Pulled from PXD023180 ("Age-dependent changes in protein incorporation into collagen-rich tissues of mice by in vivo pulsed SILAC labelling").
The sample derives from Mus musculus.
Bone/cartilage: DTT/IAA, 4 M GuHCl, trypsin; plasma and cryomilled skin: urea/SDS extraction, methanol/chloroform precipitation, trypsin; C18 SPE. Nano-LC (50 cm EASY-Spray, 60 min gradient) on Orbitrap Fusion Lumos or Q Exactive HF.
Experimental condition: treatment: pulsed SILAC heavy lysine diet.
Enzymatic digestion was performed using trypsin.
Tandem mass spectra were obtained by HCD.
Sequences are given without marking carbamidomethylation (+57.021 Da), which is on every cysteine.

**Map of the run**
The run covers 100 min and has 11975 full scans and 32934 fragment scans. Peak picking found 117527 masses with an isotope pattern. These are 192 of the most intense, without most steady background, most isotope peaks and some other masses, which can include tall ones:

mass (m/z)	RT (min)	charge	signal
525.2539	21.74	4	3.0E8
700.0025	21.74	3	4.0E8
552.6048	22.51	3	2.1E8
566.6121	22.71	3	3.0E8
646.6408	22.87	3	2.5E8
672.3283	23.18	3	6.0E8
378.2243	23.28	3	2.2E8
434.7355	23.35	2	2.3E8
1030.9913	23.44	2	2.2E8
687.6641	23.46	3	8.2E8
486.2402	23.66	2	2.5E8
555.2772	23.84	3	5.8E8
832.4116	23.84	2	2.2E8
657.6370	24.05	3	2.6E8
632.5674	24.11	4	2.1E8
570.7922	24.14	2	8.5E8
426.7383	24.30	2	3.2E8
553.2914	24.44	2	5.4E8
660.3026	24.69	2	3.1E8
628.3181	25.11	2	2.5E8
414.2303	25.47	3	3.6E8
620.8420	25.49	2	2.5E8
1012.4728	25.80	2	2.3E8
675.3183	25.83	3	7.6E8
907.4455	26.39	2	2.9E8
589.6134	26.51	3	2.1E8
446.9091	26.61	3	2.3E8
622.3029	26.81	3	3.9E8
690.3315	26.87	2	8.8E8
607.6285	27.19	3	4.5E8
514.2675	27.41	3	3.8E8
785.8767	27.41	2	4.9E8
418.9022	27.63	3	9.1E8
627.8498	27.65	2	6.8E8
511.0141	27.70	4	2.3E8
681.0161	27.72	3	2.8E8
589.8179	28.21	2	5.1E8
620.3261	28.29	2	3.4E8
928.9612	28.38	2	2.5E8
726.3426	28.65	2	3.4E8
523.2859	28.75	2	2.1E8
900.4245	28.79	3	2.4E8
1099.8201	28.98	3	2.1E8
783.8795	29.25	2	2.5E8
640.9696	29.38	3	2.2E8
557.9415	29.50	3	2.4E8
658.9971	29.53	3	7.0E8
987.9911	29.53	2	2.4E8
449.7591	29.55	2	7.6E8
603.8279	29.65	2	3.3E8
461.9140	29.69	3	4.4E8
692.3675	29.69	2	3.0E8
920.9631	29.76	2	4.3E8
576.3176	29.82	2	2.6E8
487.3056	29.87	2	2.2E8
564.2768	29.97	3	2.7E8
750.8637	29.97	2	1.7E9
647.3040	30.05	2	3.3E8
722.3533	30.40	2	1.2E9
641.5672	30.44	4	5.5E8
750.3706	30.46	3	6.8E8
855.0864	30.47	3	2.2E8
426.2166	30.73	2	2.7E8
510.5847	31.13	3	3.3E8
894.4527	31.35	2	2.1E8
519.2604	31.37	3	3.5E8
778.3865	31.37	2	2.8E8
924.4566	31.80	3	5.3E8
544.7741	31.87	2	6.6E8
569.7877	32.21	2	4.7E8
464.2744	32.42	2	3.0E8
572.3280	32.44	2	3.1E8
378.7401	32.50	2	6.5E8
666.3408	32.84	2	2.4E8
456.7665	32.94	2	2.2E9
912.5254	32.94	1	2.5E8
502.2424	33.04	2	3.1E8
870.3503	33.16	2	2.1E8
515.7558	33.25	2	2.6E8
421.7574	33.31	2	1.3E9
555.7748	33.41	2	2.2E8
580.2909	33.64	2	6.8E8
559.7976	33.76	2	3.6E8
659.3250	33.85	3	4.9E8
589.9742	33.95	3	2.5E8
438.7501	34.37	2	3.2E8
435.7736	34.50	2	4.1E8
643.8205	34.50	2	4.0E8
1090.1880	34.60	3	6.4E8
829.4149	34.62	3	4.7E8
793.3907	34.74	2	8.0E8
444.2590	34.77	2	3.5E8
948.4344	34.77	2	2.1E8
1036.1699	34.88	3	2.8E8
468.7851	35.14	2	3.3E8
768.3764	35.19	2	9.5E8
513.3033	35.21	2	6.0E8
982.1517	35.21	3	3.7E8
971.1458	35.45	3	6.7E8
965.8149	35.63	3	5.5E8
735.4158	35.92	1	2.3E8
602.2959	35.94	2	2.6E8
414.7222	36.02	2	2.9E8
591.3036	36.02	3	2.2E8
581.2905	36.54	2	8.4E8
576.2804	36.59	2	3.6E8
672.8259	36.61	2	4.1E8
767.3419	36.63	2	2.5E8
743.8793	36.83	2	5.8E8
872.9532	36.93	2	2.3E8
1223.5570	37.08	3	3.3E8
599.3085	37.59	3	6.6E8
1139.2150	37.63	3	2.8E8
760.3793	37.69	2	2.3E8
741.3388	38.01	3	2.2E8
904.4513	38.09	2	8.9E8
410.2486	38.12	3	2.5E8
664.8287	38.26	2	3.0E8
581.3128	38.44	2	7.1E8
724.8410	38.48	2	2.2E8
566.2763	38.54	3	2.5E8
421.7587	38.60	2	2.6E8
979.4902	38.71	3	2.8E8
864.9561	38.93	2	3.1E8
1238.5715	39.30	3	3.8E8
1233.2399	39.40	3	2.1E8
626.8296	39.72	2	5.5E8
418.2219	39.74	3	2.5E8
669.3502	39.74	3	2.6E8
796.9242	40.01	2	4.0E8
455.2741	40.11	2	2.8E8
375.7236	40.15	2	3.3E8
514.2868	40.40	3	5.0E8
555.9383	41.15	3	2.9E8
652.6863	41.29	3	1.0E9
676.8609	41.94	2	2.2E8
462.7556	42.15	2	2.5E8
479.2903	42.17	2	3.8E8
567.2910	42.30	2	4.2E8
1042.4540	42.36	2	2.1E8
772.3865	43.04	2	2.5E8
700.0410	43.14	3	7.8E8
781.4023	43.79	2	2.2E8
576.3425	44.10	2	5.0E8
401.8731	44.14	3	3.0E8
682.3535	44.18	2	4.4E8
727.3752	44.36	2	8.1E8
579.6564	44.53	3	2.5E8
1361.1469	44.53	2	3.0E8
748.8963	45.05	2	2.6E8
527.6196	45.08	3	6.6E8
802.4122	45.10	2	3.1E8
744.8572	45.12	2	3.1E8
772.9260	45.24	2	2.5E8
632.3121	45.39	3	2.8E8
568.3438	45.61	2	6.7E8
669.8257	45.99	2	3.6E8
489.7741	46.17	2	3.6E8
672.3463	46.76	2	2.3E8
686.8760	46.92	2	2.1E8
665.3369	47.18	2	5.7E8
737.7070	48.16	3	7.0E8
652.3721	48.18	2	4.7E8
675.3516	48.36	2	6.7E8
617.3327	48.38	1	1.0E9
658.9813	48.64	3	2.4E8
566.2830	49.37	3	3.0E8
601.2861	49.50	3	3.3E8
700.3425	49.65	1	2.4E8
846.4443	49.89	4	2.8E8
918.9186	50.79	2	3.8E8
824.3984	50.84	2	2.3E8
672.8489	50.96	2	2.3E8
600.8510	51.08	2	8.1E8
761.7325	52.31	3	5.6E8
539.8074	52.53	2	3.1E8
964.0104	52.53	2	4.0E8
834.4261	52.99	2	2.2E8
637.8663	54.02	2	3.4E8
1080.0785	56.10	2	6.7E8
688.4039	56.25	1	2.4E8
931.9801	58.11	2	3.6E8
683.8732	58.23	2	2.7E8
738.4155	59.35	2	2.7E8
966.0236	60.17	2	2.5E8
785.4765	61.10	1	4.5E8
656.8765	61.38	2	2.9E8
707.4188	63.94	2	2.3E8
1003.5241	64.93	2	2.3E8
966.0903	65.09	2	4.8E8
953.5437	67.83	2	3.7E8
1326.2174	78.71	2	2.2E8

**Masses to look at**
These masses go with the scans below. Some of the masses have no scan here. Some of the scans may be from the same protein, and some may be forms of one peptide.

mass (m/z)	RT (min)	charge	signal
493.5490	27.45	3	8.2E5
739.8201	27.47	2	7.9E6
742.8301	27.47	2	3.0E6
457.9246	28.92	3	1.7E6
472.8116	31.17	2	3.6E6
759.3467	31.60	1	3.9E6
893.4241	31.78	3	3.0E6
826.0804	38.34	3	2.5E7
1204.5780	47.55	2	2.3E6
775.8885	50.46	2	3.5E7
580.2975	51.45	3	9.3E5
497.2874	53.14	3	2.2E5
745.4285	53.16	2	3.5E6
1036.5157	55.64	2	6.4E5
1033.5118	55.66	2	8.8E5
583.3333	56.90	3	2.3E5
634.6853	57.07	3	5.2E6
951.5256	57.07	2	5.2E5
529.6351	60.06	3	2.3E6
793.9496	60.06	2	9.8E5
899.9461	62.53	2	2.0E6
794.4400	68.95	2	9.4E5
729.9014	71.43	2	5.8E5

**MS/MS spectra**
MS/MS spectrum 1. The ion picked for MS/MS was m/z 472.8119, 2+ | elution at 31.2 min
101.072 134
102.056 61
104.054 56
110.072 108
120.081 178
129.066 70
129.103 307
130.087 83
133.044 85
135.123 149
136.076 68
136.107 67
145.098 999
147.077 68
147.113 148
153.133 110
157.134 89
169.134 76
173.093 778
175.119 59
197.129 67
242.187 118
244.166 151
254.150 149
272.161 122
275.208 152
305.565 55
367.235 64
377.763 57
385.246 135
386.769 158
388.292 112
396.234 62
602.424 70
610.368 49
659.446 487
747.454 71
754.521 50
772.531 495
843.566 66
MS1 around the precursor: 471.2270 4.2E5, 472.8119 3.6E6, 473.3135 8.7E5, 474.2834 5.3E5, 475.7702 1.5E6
Best match: TALGTILKK
Estimated probability: 99%
Peak assignments:
y1 +K	147.11
y2 +K	275.21
y3 +L	388.29
y5 +TI	602.42
y6 +G	659.45
y7 +L	772.53
y7++	386.77
y8 +A	843.57
b2 +TA	173.09
y1-H2O	129.10
y1-NH3	130.09
y7-H2O	754.52
y7-H2O++	377.76
a2	145.10
LK internal	242.19
LGT-H2O internal	254.15
LGT internal	272.16
LGTI internal	385.25

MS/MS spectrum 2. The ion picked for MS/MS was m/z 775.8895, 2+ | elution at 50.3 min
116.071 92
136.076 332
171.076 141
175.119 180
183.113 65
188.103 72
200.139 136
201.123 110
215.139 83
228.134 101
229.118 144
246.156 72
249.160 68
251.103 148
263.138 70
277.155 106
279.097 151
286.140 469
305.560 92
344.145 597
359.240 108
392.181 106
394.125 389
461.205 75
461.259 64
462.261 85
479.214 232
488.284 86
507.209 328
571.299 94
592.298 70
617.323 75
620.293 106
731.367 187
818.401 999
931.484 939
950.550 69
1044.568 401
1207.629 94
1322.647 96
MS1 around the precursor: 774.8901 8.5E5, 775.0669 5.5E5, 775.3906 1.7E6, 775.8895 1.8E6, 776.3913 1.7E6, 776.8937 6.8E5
Best match: IDDYLLSNEELAR
Estimated probability: 99%
Peak assignments:
y1 +R	175.12
y2 +A	246.16
y3 +L	359.24
y4 +E	488.28
y5 +E	617.32
y6 +N	731.37
y7 +S	818.40
y8 +L	931.48
y9 +L	1044.57
y10 +Y	1207.63
y11 +D	1322.65
b2 +ID	229.12
b3 +D	344.15
b4 +Y	507.21
b5 +L	620.29
a2	201.12
a4	479.21
a5	592.30
YL-CO internal	249.16
DY-CO internal	251.10
YL internal	277.16
DY internal	279.10
DYL internal	392.18
DDY internal	394.13
Imm-Y	136.08

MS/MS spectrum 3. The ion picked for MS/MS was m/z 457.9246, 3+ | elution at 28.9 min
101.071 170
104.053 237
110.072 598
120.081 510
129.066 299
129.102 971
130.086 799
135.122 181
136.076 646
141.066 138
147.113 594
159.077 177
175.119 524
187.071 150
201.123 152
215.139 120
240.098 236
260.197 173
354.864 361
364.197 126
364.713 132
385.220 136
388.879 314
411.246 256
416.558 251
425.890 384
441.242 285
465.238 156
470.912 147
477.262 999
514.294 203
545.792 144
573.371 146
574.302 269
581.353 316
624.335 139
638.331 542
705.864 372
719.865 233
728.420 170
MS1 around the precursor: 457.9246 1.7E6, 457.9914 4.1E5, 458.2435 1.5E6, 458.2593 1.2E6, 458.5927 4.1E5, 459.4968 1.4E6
Best match: QQAQETLKNALK
Estimated probability: 90%
Peak assignments:
y1 +K	147.11
y2 +L	260.20
y5 +KNA	573.37
y1-H2O	129.10
y1-NH3	130.09
y9-NH3++	514.29
b2-NH3	240.10
a1	101.07

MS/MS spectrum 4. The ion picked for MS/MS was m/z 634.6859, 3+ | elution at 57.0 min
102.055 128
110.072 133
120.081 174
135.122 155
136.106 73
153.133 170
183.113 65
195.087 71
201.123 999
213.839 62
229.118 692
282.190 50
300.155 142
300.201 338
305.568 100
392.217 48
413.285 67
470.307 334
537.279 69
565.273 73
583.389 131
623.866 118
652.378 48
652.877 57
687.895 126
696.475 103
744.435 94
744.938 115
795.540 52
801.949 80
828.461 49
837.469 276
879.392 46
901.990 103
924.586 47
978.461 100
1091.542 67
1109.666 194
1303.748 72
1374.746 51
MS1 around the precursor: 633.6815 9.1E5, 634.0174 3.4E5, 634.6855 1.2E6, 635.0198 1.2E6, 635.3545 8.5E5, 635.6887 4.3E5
Best match: VEADLAGHGQEVLIGLFK[+6.0201]
Estimated probability: 99%
Peak assignments:
y1 +K[+6.0201]	153.13
y2 +F	300.20
y3 +L	413.29
y4 +G	470.31
y5 +I	583.39
y6 +L	696.48
y7 +V	795.54
y8 +E	924.59
y10 +GQ	1109.67
y11++ +H	623.87
y12 +G	1303.75
y12++	652.38
y13++ +A	687.90
y14++ +L	744.44
y15++ +D	801.95
y16++ +A	837.47
y17++ +E	901.99
b2 +VE	229.12
b3 +A	300.16
b10	978.46
y1-H2O	135.12
y1-NH3	136.11
y2-H2O	282.19
y16-H2O++	828.46
a2	201.12
GH internal	195.09
Imm-E	102.06
Imm-H	110.07
Imm-F	120.08
y12++ isotope	652.88
y14++ isotope	744.94

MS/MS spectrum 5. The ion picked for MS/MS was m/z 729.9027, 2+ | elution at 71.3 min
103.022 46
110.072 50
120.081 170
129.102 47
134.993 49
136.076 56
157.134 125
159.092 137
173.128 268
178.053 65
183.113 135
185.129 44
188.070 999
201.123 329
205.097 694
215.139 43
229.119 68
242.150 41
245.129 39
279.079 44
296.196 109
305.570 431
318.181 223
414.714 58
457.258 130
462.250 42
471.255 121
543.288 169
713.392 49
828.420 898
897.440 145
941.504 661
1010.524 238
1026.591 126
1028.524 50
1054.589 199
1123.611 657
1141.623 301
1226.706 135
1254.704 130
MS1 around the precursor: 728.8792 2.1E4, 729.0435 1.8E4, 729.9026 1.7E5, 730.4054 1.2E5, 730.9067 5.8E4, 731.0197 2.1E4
Best match: GTRLDGLDLISIW
Estimated probability: 99%
Peak assignments:
y1 +W	205.10
y2 +I	318.18
b5	543.29
b7 +GL	713.39
b8 +D	828.42
b8++	414.71
b9 +L	941.50
b9++	471.26
b10 +I	1054.59
b11 +S	1141.62
b12 +I	1254.70
b9-H2O++	462.25
b11-H2O	1123.61
a10	1026.59
a12	1226.71
IS-CO internal	173.13
IS-H2O internal	183.11
IS internal	201.12
LD internal	229.12
Imm-W	159.09

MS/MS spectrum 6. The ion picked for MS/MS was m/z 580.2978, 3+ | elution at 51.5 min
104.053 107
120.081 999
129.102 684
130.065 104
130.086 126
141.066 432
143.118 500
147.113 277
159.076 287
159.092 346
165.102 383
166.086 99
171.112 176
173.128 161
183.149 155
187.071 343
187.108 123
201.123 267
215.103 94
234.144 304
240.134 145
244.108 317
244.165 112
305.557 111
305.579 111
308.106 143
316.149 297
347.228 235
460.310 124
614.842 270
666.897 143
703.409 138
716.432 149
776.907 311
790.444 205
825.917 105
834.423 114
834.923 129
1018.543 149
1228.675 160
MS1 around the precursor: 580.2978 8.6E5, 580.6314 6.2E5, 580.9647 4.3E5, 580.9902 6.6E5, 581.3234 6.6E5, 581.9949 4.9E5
Best match: ADSFDRGSLSGWILSK
Estimated probability: 99%
Peak assignments:
y1 +K	147.11
y2 +S	234.14
y3 +L	347.23
y4 +I	460.31
y6 +GW	703.41
y7 +S	790.44
y14++	776.91
y15++ +D	834.42
b2 +AD	187.07
y1-H2O	129.10
y1-NH3	130.09
a2	159.08
SL-CO internal	173.13
SL internal	201.12
GW internal	244.11
Imm-F	120.08
Imm-W	159.09
y15++ isotope	834.92

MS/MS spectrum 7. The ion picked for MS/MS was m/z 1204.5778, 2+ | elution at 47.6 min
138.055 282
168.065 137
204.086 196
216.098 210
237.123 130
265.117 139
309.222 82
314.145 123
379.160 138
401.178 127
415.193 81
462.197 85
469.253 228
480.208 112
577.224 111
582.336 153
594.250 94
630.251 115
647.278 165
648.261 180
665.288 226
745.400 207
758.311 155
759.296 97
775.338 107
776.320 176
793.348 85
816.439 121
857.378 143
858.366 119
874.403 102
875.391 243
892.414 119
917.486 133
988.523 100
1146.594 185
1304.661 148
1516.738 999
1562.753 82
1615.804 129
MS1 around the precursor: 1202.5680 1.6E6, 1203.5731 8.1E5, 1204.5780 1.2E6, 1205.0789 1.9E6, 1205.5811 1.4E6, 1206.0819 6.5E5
Best match: TYNTNAQVPDSAGTATAYLCGVK[+6.0201]
Estimated probability: 99%
Peak assignments:
y3 +GVK[+6.0201]	309.22
y4 +C	469.25
y5 +L	582.34
y6 +Y	745.40
y7 +A	816.44
y8 +T	917.49
y9 +A	988.52
y11 +GT	1146.59
y13 +SA	1304.66
y15 +PD	1516.74
y16 +V	1615.80
b2 +TY	265.12
b3 +N	379.16
b4 +T	480.21
b5 +N	594.25
b6 +A	665.29
b7 +Q	793.35
b8 +V	892.41
b4-H2O	462.20
b5-NH3	577.22
b6-H2O	647.28
b6-NH3	648.26
b7-H2O	775.34
b7-NH3	776.32
b8-H2O	874.40
b8-NH3	875.39
a2	237.12
NT internal	216.10
NAQ internal	314.15
NTNA internal	401.18
TNAQ internal	415.19

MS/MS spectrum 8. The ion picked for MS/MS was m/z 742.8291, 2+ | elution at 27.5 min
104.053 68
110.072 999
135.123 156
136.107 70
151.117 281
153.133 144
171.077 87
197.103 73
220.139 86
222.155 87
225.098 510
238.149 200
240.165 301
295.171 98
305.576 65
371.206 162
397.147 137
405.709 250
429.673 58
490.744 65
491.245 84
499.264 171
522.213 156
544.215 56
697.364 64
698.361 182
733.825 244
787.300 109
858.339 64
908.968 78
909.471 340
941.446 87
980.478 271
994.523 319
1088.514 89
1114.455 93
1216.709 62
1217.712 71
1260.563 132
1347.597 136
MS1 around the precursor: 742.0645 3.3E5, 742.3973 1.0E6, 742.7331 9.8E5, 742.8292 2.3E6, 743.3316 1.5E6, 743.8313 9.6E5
Best match: HSGDFGADAQGAMSK[+6.0201]
Estimated probability: 99%
Peak assignments:
y1 +K[+6.0201]	153.13
y2 +S	240.17
y3 +M	371.21
y5 +GA	499.26
y7 +AQ	698.36
y10 +GAD	941.45
y11 +F	1088.51
y13 +GD	1260.56
y14 +S	1347.60
b2 +HS	225.10
b4 +GD	397.15
b5 +F	544.22
b8 +GAD	787.30
b9 +A	858.34
b9++	429.67
b11++ +QG	522.21
b12 +A	1114.46
y1-H2O	135.12
y1-NH3	136.11
y2-H2O	222.16
a2	197.10
prec-H2O++	733.83
Imm-M	104.05
Imm-H	110.07

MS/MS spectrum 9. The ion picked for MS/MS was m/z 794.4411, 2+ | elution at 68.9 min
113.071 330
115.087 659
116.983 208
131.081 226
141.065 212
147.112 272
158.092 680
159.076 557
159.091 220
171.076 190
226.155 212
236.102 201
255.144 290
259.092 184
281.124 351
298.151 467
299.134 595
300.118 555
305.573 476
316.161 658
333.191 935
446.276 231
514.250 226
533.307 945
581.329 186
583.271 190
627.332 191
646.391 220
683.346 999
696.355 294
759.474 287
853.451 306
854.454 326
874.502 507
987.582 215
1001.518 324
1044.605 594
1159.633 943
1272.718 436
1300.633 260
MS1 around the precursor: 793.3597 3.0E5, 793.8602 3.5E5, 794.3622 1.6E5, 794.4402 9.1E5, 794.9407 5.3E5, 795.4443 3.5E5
Best match: GTR[+0.9840]LDGLDLISIWK
Estimated probability: 90%
Peak assignments:
y1 +K	147.11
y2 +W	333.19
y3 +I	446.28
y4 +S	533.31
y5 +I	646.39
y6 +L	759.47
y7 +D	874.50
y8 +L	987.58
y9 +G	1044.61
y10 +D	1159.63
y11 +L	1272.72
b2 +GT	159.08
b3 +R[+0.9840]	316.16
b2-H2O	141.07
b3-H2O	298.15
b3-NH3	299.13
a2	131.08
Imm-W	159.09

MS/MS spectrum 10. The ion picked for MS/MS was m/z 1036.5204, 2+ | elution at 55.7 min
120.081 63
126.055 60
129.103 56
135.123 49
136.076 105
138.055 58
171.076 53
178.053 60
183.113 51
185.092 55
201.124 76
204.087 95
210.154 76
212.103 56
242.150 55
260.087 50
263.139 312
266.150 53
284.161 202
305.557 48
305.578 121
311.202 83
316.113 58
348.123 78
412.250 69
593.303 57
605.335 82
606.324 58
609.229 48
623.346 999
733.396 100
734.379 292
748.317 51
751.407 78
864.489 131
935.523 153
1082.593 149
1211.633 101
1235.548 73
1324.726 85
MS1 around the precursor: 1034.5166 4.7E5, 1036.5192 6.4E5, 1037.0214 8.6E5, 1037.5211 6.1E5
Best match: VTTMDAELEFAIQPNTTGK[+6.0201]
Estimated probability: 99%
Peak assignments:
y2 +GK[+6.0201]	210.15
y3 +T	311.20
y4 +T	412.25
y6 +PN	623.35
y7 +Q	751.41
y8 +I	864.49
y9 +A	935.52
y10 +F	1082.59
y11 +E	1211.63
y11++	606.32
y12 +L	1324.73
b2 +VT	201.12
b7	748.32
y1-H2O	135.12
y6-H2O	605.34
y7-H2O	733.40
y7-NH3	734.38
b2-H2O	183.11
b3-H2O	284.16
PN internal	212.10
IQ internal	242.15
DAE internal	316.11
TMD internal	348.12
Imm-F	120.08

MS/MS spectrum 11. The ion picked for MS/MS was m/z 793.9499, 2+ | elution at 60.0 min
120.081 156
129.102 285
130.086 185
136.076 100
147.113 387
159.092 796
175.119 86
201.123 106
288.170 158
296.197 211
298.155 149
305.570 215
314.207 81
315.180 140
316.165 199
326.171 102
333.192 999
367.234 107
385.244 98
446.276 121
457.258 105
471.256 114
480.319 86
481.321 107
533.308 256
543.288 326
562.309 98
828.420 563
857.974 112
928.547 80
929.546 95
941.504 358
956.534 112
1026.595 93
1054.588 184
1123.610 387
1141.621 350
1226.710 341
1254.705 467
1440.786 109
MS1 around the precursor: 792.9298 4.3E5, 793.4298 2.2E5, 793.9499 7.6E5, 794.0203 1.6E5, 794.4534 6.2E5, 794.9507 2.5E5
Relative to scan 9, this peptide measures about 0.98 Da lighter. The peaks in common include that scan's y1, y2, y3 and y4. Shifted by that mass: that scan's b3 to 315.18.
Best match: GTRLDGLDLISIWK
Estimated probability: 99%
Peak assignments:
y1 +K	147.11
y2 +W	333.19
y3 +I	446.28
y4 +S	533.31
b3 +GTR	315.18
b5 +LD	543.29
b8 +GLD	828.42
b9 +L	941.50
b9++	471.26
b10 +I	1054.59
b11 +S	1141.62
b12 +I	1254.71
b13 +W	1440.79
y1-H2O	129.10
y1-NH3	130.09
y2-NH3	316.17
y9-H2O	1026.60
b3-NH3	298.16
b11-H2O	1123.61
b11-H2O++	562.31
a12	1226.71
IS internal	201.12
LIS-H2O internal	296.20
LIS internal	314.21
Imm-W	159.09

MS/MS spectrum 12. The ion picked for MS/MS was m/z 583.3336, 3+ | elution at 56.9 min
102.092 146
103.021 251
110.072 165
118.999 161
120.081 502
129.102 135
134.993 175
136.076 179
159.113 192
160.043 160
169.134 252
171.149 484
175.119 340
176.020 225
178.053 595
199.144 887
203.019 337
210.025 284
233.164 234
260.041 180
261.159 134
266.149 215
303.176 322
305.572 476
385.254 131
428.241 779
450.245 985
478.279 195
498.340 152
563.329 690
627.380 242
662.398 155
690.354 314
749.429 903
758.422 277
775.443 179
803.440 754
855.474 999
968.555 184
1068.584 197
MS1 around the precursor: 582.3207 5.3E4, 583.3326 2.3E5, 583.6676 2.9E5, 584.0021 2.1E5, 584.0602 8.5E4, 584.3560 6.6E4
Best match: IGGLHPDIPVSVIFGAR
Estimated probability: 99%
Peak assignments:
y1 +R	175.12
y3 +GA	303.18
y4 +F	450.25
y5 +I	563.33
y6 +V	662.40
y7 +S	749.43
b5	478.28
b7 +PD	690.35
b8 +I	803.44
b11-H2O	1068.58
a8	775.44
Imm-H	110.07
Imm-F	120.08
Likely co-fragmented peptide: VVLPMELPIR [z=2] - b2 199.14, y3 385.25, y4 498.34, y5 627.38, y6 758.42, y7 855.47, y8 968.56

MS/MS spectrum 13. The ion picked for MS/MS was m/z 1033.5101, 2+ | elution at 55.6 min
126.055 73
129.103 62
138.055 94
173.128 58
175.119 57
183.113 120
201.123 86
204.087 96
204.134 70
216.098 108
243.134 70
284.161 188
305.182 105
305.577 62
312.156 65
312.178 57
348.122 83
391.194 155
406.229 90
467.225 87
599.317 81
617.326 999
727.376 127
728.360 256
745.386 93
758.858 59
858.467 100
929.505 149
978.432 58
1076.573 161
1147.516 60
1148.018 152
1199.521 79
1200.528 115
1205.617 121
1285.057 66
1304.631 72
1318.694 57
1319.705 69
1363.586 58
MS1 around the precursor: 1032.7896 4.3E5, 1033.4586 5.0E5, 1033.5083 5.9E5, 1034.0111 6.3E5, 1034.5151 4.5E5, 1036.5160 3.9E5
Relative to scan 10, this peptide measures about 6.02 Da lighter. The peaks in common include scan 10's b2. Moved by the same mass: that scan's y2 to 204.13, y3 to 305.18, y4 to 406.23, y6 to 617.33, y7 to 745.39.
Best match: VTTMDAELEFAIQPNTTGK
Estimated probability: 99%
Peak assignments:
y2 +GK	204.13
y3 +T	305.18
y4 +T	406.23
y6 +PN	617.33
y7 +Q	745.39
y8 +I	858.47
y9 +A	929.51
y10 +F	1076.57
y11 +E	1205.62
y12 +L	1318.69
b2 +VT	201.12
y1-H2O	129.10
y6-H2O	599.32
y7-H2O	727.38
y7-NH3	728.36
b2-H2O	183.11
b3-H2O	284.16
a2	173.13
NT internal	216.10
EL internal	243.13
TMD internal	348.12
y12 isotope	1319.71

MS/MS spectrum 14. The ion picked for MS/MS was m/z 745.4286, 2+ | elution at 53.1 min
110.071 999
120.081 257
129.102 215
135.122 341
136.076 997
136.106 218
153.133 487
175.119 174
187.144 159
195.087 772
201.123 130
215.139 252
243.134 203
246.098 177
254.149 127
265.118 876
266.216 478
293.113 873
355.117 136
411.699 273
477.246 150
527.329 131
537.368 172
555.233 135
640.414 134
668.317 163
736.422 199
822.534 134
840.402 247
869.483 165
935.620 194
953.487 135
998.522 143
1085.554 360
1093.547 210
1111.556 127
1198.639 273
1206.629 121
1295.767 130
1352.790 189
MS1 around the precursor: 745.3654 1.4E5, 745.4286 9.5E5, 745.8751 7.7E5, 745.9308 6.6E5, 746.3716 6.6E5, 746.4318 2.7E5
Best match: HGCTVLTALGTILK[+6.0201]
Estimated probability: 99%
Peak assignments:
y1 +K[+6.0201]	153.13
y2 +L	266.22
y5 +GTI	537.37
y8 +TAL	822.53
y9 +L	935.62
y12 +CTV	1295.77
y13 +G	1352.79
b2 +HG	195.09
b3 +C	355.12
b5 +TV	555.23
b6 +L	668.32
b8 +TA	840.40
b9 +L	953.49
b9++	477.25
b11 +GT	1111.56
y1-H2O	135.12
y1-NH3	136.11
b8-H2O++	411.70
b11-H2O	1093.55
b12-H2O	1206.63
prec-H2O++	736.42
LT-CO internal	187.14
TV internal	201.12
LT internal	215.14
Imm-H	110.07

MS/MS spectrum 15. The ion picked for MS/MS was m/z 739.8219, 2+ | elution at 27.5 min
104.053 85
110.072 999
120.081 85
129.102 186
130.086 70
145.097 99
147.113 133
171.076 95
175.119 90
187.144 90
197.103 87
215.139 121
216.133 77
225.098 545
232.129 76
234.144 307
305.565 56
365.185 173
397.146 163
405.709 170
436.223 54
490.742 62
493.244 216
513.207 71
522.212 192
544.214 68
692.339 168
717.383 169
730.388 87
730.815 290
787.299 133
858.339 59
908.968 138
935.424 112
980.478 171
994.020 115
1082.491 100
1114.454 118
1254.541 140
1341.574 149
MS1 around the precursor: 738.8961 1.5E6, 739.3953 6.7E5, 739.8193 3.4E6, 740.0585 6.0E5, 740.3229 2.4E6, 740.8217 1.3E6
Against scan 8, the neutral mass is about 6.01 Da lighter. Shared peaks include that scan's b2, b4, b5, b8, b9, b11++ and b12. Moved by the same mass: scan 8's y2 to 234.14, y3 to 365.19, y5 to 493.24, y7 to 692.34, y10 to 935.42.
Best match: HSGDFGADAQGAMSK
Estimated probability: 99%
Peak assignments:
y1 +K	147.11
y2 +S	234.14
y3 +M	365.19
y4 +A	436.22
y5 +G	493.24
y7 +AQ	692.34
y10 +GAD	935.42
y11 +F	1082.49
y13 +GD	1254.54
y14 +S	1341.57
b2 +HS	225.10
b4 +GD	397.15
b5 +F	544.21
b8 +GAD	787.30
b9 +A	858.34
b11++ +QG	522.21
b12 +A	1114.45
y1-H2O	129.10
y1-NH3	130.09
y2-H2O	216.13
b11-H2O++	513.21
a2	197.10
prec-H2O++	730.82
Imm-M	104.05
Imm-H	110.07
Imm-F	120.08

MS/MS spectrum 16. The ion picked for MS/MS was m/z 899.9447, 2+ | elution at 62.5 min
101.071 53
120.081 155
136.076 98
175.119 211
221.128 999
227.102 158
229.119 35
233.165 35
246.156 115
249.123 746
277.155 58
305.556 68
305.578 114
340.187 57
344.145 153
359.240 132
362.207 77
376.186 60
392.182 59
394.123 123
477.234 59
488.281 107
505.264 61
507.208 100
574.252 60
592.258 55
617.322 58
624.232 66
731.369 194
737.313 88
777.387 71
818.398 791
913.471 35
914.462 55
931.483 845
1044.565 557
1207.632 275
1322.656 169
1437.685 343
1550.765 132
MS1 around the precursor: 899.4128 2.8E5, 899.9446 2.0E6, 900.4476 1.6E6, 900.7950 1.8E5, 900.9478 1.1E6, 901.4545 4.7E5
Relative to scan 2, this peptide measures about 248.11 Da heavier. Recurring here: scan 2's y4, y5, y6, y7, y8, y9, y10 and y11. Shifted by that mass: scan 2's b2 to 477.23 (b4 here), b3 to 592.26 (b5 here).
Best match: TFIDDYLLSNEELAR
Estimated probability: 99%
Peak assignments:
y1 +R	175.12
y2 +A	246.16
y3 +L	359.24
y4 +E	488.28
y5 +E	617.32
y6 +N	731.37
y7 +S	818.40
y8 +L	931.48
y9 +L	1044.57
y10 +Y	1207.63
y11 +D	1322.66
y12 +D	1437.69
y13 +I	1550.77
b2 +TF	249.12
b3 +I	362.21
b4 +D	477.23
b5 +D	592.26
y8-H2O	913.47
y8-NH3	914.46
b5-H2O	574.25
b6-H2O	737.31
a2	221.13
ID internal	229.12
YL internal	277.16
IDD internal	344.15
FID internal	376.19
DYL internal	392.18
DDY internal	394.12
DYLL internal	505.26
IDDY internal	507.21
Imm-F	120.08
Imm-Y	136.08

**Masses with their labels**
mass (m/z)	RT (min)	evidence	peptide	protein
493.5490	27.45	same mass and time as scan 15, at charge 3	HSGDFGADAQGAMSK	Mb
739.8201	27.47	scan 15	HSGDFGADAQGAMSK	Mb
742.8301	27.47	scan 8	HSGDFGADAQGAMSK[+6.0201]	Mb
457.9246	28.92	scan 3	QQAQETLKNALK	Alpl
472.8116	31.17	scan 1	TALGTILKK	Mb
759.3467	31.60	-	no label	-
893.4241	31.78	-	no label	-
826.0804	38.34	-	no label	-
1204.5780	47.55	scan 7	TYNTNAQVPDSAGTATAYLCGVK[+6.0201]	Alpl
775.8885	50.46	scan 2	IDDYLLSNEELAR	Srpx2
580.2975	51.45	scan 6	ADSFDRGSLSGWILSK	Canx
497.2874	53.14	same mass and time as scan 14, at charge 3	HGCTVLTALGTILK[+6.0201]	Mb
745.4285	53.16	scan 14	HGCTVLTALGTILK[+6.0201]	Mb
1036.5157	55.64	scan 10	VTTMDAELEFAIQPNTTGK[+6.0201]	Msn (or a close relative)
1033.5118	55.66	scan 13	VTTMDAELEFAIQPNTTGK	Msn (or a close relative)
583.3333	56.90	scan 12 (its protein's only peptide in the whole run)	IGGLHPDIPVSVIFGAR	Abhd5 (rests on one peptide)
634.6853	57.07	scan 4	VEADLAGHGQEVLIGLFK[+6.0201]	Mb
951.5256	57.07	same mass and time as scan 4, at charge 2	VEADLAGHGQEVLIGLFK[+6.0201]	Mb
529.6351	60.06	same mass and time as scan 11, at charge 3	GTRLDGLDLISIWK	Alpl
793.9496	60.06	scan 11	GTRLDGLDLISIWK	Alpl
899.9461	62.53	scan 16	TFIDDYLLSNEELAR	Srpx2
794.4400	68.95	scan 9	GTR[+0.9840]LDGLDLISIWK	Alpl
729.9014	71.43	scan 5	GTRLDGLDLISIW	Alpl

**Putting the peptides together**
- Scans 1, 4, 8, 14 and 15: 4 peptides of Myoglobin (Mb, P04247). These scans cover residues 18-35, 65-79 and 120-134 of its 154 residues.
- Scans 2 and 16: 2 peptides of Sushi repeat-containing protein SRPX2 (Srpx2, Q8R054). These scans cover residues 445-459 of its 468 residues.
- Scans 3, 5, 7, 9 and 11: 4 peptides of Alkaline phosphatase, tissue-nonspecific isozyme (Alpl, P09242). These scans cover residues 31-42, 100-122 and 244-257 of its 524 residues.